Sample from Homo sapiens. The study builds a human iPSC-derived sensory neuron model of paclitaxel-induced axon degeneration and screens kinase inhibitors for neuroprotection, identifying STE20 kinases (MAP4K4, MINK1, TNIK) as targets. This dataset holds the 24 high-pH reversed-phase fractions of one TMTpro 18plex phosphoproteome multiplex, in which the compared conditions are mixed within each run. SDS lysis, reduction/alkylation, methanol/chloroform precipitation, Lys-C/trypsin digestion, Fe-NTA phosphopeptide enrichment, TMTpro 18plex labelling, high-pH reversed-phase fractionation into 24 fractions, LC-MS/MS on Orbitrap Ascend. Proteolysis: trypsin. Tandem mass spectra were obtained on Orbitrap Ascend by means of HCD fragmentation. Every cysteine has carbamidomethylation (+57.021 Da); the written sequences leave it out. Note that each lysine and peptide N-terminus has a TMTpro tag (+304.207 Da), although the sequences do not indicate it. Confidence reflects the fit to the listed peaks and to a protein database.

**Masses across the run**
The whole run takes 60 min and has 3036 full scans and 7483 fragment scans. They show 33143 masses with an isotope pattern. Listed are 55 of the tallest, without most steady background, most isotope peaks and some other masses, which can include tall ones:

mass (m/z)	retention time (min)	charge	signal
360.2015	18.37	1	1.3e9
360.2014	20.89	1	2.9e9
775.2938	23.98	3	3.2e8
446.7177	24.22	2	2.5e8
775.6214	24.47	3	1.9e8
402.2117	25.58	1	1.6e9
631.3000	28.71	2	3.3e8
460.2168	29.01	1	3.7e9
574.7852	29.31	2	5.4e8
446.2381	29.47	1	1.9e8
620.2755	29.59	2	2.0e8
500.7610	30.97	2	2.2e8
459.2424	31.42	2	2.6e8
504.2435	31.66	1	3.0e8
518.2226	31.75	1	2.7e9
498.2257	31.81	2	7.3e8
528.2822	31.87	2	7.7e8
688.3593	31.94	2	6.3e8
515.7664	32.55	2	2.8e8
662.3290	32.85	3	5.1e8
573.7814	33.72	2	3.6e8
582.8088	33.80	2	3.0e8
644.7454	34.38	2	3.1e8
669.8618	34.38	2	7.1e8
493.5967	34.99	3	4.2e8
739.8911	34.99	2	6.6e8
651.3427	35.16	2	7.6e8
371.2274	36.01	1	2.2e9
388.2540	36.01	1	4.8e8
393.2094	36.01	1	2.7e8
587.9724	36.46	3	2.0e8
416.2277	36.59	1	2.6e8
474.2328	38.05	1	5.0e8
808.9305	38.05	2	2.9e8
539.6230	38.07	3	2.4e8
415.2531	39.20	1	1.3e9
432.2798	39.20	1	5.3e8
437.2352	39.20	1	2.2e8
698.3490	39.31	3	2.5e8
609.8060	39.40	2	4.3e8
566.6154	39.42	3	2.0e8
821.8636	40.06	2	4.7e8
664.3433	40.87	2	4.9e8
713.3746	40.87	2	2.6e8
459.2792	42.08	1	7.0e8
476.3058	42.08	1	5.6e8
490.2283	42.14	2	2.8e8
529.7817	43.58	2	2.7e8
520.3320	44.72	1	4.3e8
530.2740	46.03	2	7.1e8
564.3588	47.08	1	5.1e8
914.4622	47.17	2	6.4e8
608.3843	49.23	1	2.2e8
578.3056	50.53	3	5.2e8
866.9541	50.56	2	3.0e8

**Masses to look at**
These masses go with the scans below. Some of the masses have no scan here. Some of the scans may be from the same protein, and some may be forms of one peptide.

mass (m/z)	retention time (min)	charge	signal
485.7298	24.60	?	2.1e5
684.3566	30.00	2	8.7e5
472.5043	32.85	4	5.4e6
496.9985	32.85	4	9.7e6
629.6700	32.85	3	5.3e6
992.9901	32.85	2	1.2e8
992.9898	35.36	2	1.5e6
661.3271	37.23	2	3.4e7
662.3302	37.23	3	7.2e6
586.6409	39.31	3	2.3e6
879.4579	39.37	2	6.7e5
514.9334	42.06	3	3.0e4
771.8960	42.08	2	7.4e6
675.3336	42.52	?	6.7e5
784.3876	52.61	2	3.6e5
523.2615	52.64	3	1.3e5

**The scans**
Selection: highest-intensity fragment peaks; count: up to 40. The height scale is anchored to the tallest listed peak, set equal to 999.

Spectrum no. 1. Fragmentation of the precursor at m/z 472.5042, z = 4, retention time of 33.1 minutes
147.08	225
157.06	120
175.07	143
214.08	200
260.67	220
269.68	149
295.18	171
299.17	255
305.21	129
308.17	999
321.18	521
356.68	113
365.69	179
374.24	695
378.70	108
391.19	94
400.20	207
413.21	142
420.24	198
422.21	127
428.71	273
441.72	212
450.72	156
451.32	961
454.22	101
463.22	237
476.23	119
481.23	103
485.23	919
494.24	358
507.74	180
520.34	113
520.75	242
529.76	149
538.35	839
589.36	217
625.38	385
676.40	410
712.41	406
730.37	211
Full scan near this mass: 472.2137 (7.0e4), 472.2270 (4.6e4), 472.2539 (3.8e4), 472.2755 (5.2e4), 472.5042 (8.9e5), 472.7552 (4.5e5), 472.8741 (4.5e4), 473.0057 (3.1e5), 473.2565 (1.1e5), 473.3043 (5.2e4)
Assignments:
451.32	y1 +K
538.35	y2 +S
269.68	y2++
625.38	y3 +S
712.41	y4 +S
420.24	b1 +D
520.34	y2-H2O
260.67	y2-H2O++
305.21	intact tag
Proposed peptides:
#1 DTS(-18.01)PSSGSAVSSSK [very low]
#2 DTSPS(-18.01)SGSAVSSSK [very low]
#3 DTSPSS(-18.01)GSAVSSSK [very low]
#4 DTSPSSGS(-18.01)AVSSSK [very low]
Protein: Periphilin-1 (PPHLN1, Q8NEY8), if the peptide is right

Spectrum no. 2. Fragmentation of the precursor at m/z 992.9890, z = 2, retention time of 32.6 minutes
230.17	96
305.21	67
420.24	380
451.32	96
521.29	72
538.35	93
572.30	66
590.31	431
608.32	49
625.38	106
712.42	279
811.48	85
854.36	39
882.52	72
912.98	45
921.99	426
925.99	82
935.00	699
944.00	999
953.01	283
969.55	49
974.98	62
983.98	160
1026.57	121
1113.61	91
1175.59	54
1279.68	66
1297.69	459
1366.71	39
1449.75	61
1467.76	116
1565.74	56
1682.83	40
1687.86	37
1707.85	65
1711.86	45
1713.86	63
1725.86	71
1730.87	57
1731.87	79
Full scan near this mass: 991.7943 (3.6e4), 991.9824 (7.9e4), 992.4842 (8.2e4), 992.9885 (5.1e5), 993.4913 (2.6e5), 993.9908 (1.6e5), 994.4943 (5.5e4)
Assignments:
451.32	y1 +K
538.35	y2 +S
625.38	y3 +S
712.42	y4 +S
811.48	y5 +V
882.52	y6 +A
969.55	y7 +S
1026.57	y8 +G
1113.61	y9 +S
1297.69	y11 +PS
1565.74	y13 +TS(+79.97)
420.24	b1 +D
521.29	b2 +T
1279.68	y11-H2O
1366.71	y12-H3PO4
1467.76	y13-H3PO4
590.31	b3-H3PO4
854.36	b5-H2O
1175.59	b10-H3PO4
944.00	prec-H3PO4++
983.98	prec-H2O++
305.21	intact tag
Proposed peptides:
#1 DTS(+79.97)PSSGSAVSSSK [medium]
#2 DTSPS(+79.97)SGSAVSSSK [very low]
Protein: Periphilin-1 (PPHLN1, Q8NEY8)

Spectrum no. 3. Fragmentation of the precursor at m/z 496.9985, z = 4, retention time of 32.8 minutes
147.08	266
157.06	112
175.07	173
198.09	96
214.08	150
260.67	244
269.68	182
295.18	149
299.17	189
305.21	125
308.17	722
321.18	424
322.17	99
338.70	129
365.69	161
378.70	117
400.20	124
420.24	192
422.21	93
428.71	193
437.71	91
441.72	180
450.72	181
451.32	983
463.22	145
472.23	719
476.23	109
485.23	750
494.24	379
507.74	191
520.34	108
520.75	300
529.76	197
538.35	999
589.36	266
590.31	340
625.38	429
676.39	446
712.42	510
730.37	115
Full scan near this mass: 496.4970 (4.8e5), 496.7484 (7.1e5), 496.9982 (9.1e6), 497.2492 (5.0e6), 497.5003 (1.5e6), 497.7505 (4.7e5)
Assignments:
451.32	y1 +K
538.35	y2 +S
269.68	y2++
625.38	y3 +S
712.42	y4 +S
420.24	b1 +D
520.34	y2-H2O
260.67	y2-H2O++
590.31	b3-H3PO4
305.21	intact tag
Proposed peptides:
#1 DTS(+79.97)PSSGSAVSSSK [medium]
#2 DT(+79.97)SPSSGSAVSSSK [very low]
#3 DTSPS(+79.97)SGSAVSSSK [very low]
Protein: Periphilin-1 (PPHLN1, Q8NEY8), if the peptide is right

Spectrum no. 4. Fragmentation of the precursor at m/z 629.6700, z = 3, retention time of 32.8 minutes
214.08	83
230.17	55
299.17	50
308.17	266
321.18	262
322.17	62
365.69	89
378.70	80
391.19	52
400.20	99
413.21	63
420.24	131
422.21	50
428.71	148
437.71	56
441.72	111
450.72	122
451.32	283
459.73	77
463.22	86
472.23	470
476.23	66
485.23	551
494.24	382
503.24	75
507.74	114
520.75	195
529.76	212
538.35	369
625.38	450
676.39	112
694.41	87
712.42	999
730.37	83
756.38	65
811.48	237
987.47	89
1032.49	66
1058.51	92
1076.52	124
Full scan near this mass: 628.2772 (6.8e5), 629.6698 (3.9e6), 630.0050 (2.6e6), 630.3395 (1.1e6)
Assignments:
451.32	y1 +K
538.35	y2 +S
625.38	y3 +S
712.42	y4 +S
811.48	y5 +V
420.24	b1 +D
1076.52	b9
694.41	y4-H2O
756.38	b5-H2O
987.47	b8-H2O
1058.51	b9-H2O
214.08	internal S(-18.01)SG
Proposed peptides:
#1 DTSPS(-18.01)SGSAVSSSK [very low]
#2 DTS(-18.01)PSSGSAVSSSK [very low]
#3 DT(-18.01)SPSSGSAVSSSK [very low]
Protein: Periphilin-1 (PPHLN1, Q8NEY8), if the peptide is right

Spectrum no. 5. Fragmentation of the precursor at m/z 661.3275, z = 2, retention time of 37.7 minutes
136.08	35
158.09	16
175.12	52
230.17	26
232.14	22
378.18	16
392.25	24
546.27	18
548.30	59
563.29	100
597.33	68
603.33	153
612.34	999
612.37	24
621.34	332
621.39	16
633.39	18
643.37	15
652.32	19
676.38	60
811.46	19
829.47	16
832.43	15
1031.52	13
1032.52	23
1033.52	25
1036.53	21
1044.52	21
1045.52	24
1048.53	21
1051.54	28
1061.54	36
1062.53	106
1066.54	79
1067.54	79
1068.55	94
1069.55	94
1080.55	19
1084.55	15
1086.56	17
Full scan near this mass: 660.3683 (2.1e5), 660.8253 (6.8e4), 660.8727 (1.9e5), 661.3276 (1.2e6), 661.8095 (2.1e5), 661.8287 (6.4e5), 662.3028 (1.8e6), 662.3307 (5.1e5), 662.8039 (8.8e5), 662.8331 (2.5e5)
Assignments:
175.12	y1 +R
232.14	y2 +G
563.29	y5 +PAY
676.38	y6 +L
392.25	b1 +S
158.09	y1-NH3
378.18	y3-NH3
546.27	y5-NH3
832.43	y8-H3PO4
548.30	b3-H3PO4
829.47	b6-H3PO4
612.34	prec-H3PO4++
652.32	prec-H2O++
136.08	Imm-Y
Proposed peptides:
#1 SSS(+79.97)LPAYGR [low]
#2 SS(+79.97)SLPAYGR [very low]
Protein: Dematin (DMTN, Q08495)

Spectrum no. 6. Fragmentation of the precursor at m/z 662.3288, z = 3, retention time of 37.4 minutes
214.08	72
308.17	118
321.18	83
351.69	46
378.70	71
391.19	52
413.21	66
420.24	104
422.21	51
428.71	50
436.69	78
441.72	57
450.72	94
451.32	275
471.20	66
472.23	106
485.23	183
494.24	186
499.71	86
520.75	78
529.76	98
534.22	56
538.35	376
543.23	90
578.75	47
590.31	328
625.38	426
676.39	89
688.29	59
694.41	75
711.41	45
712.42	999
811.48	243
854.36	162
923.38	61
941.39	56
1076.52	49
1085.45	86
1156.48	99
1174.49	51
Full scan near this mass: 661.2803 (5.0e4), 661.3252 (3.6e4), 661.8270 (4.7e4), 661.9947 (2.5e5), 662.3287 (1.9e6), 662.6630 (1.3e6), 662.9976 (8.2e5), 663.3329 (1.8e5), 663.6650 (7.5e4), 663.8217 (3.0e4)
Assignments:
451.32	y1 +K
538.35	y2 +S
625.38	y3 +S
712.42	y4 +S
811.48	y5 +V
420.24	b1 +D
688.29	b3 +TS(+79.97)
1174.49	b9
694.41	y4-H2O
590.31	b3-H3PO4
854.36	b5-H2O
941.39	b6-H2O
1085.45	b8-H2O
1076.52	b9-H3PO4
1156.48	b9-H2O
Proposed peptides:
#1 DTS(+79.97)PSSGSAVSSSK [medium]
#2 DT(+79.97)SPSSGSAVSSSK [very low]
Protein: Periphilin-1 (PPHLN1, Q8NEY8)

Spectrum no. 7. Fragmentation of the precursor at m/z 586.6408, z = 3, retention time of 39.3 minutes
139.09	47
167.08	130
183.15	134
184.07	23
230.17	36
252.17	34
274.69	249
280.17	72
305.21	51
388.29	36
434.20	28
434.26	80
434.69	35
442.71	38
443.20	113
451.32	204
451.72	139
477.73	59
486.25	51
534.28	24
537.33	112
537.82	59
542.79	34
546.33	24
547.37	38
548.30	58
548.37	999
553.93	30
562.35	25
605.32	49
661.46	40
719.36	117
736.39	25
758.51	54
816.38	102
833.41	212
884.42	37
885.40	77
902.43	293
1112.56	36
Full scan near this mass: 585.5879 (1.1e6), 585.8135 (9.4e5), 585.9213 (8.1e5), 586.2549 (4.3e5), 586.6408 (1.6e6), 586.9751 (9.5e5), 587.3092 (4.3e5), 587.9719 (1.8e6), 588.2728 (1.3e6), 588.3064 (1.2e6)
Assignments:
451.32	y1 +K
548.37	y2 +P
274.69	y2++
661.46	y3 +L
758.51	y4 +P
434.26	b1 +E
548.30	b2 +N
605.32	b3 +G
719.36	b4 +N
833.41	b5 +N
816.38	b5-NH3
902.43	b6-H3PO4
1112.56	b8-H3PO4
305.21	intact tag
Proposed peptides:
#1 ENGNNS(+79.97)PLPK [high]
Protein: Protein FAM117B (FAM117B, Q6P1L5)

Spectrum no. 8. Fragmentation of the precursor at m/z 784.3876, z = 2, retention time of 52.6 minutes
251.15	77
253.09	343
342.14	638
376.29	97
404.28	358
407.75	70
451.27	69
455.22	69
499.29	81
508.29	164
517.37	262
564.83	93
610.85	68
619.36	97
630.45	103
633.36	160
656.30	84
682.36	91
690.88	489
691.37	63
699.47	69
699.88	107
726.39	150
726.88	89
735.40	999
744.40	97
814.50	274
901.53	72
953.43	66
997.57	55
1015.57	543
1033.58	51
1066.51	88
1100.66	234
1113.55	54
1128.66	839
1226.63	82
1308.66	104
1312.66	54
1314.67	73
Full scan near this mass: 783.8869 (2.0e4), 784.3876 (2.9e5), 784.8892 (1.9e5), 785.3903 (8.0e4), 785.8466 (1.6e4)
Assignments:
342.14	y3 +HDA
455.22	y4 +L
656.30	y6 +SN
404.28	b1 +V
517.37	b2 +L
630.45	b3 +L
1113.55	b7
1226.63	b8 +L
953.43	y9-H3PO4
1066.51	y10-H3PO4
699.47	b4-H3PO4
814.50	b5-H3PO4
901.53	b6-H3PO4
1015.57	b7-H3PO4
1128.66	b8-H3PO4
633.36	b9-H3PO4++
690.88	b10-H3PO4++
376.29	a1
735.40	prec-H3PO4++
251.15	internal LH
253.09	internal HD
Proposed peptides:
#1 VLLS(+79.97)DSNLHDA [high]
Protein: Anamorsin (CIAPIN1, Q6FI81)

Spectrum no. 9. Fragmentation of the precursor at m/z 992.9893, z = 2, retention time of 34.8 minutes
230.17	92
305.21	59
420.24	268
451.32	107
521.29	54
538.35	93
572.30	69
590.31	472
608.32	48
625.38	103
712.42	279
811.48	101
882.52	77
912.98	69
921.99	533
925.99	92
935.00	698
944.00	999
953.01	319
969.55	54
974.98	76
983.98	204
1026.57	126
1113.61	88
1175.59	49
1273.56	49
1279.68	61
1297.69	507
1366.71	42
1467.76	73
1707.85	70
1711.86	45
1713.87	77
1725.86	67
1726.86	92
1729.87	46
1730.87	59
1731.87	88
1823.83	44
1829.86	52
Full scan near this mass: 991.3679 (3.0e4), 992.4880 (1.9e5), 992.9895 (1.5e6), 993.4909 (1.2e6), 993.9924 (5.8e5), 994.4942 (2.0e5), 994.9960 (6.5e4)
Assignments:
451.32	y1 +K
538.35	y2 +S
625.38	y3 +S
712.42	y4 +S
811.48	y5 +V
882.52	y6 +A
969.55	y7 +S
1026.57	y8 +G
1113.61	y9 +S
1297.69	y11 +PS
420.24	b1 +D
521.29	b2 +T
1273.56	b10
1279.68	y11-H2O
1366.71	y12-H3PO4
1467.76	y13-H3PO4
590.31	b3-H3PO4
1175.59	b10-H3PO4
944.00	prec-H3PO4++
983.98	prec-H2O++
305.21	intact tag
Proposed peptides:
#1 DTS(+79.97)PSSGSAVSSSK [low]
#2 DTSPS(+79.97)SGSAVSSSK [very low]
Protein: Periphilin-1 (PPHLN1, Q8NEY8)

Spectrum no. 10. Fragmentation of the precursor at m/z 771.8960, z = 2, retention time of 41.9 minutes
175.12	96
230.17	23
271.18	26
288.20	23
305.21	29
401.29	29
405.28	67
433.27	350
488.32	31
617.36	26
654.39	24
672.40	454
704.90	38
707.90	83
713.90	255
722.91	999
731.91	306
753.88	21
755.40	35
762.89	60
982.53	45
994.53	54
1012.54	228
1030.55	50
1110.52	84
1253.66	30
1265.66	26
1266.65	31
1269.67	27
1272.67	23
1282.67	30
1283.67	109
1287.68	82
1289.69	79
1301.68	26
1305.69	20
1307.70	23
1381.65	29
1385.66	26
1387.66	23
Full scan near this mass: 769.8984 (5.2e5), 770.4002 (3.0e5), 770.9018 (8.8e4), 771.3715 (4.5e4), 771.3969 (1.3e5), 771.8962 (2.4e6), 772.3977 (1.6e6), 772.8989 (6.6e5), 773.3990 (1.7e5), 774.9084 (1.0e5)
Assignments:
175.12	y1 +R
288.20	y2 +I
401.29	y3 +I
488.32	y4 +S
672.40	y6 +PS
1110.52	y10
433.27	b1 +Q
617.36	b3 +PS
271.18	y2-NH3
654.39	y6-H2O
1012.54	y10-H3PO4
405.28	a1
722.91	prec-H3PO4++
762.89	prec-H2O++
305.21	intact tag
Proposed peptides:
#1 QPSSS(+79.97)PSSIIR [fairly high]
#2 QPSS(+79.97)SPSSIIR [very low]
Protein: Protein FAM117B (FAM117B, Q6P1L5)

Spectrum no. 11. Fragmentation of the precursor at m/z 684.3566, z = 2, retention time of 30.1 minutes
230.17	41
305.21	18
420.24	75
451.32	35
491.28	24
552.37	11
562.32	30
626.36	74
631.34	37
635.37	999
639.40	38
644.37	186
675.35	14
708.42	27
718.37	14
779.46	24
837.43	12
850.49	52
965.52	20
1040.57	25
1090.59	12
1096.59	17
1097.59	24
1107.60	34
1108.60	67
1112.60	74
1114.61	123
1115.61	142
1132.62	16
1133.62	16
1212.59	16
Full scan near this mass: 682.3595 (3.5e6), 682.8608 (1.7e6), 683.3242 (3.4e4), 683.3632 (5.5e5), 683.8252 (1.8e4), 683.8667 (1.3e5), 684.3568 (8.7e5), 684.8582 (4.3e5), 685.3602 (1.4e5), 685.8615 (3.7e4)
Assignments:
451.32	y1 +K
552.37	y2 +T
639.40	y3 +S
420.24	b1 +D
491.28	b2 +A
562.32	b3 +A
708.42	y4-H3PO4
779.46	y5-H3PO4
850.49	y6-H3PO4
631.34	b4-H3PO4
718.37	b5-H3PO4
635.37	prec-H3PO4++
675.35	prec-H2O++
305.21	intact tag
Proposed peptides:
#1 DAAS(+79.97)STK [high]
Protein: Tubulin-specific chaperone C (TBCC, Q15814)

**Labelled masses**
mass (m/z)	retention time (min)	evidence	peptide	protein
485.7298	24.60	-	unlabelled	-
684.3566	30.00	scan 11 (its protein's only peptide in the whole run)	DAAS(+79.97)STK	TBCC (rests on one peptide)
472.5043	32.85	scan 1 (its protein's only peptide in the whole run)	DTS(-18.01)PSSGSAVSSSK (only a guess)	PPHLN1, if the peptide is right (rests on one peptide)
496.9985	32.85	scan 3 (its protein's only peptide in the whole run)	DTS(+79.97)PSSGSAVSSSK (uncertain)	PPHLN1, if the peptide is right (rests on one peptide)
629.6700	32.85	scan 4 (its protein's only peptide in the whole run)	DTSPS(-18.01)SGSAVSSSK (only a guess)	PPHLN1, if the peptide is right (rests on one peptide)
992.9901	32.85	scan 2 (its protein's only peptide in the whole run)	DTS(+79.97)PSSGSAVSSSK (site uncertain)	PPHLN1 (rests on one peptide)
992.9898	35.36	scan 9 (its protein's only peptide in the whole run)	DTS(+79.97)PSSGSAVSSSK (site uncertain)	PPHLN1 (rests on one peptide)
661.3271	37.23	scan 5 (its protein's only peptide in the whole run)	SSS(+79.97)LPAYGR (site uncertain)	DMTN (rests on one peptide)
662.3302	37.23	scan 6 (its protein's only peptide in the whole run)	DTS(+79.97)PSSGSAVSSSK (site uncertain)	PPHLN1 (rests on one peptide)
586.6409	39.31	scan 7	ENGNNS(+79.97)PLPK	FAM117B
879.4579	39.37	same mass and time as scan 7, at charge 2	ENGNNS(+79.97)PLPK	FAM117B
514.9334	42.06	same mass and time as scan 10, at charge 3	QPSSS(+79.97)PSSIIR (site uncertain)	FAM117B
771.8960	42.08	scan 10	QPSSS(+79.97)PSSIIR (site uncertain)	FAM117B
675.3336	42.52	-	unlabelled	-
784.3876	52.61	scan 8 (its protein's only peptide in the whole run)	VLLS(+79.97)DSNLHDA	CIAPIN1 (rests on one peptide)
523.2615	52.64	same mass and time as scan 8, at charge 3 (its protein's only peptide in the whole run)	VLLS(+79.97)DSNLHDA	CIAPIN1 (rests on one peptide)

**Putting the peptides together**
- Scans 7 and 10: 2 peptides of Protein FAM117B (FAM117B, Q6P1L5). These scans cover residues 206-216 and 444-453 of its 589 residues.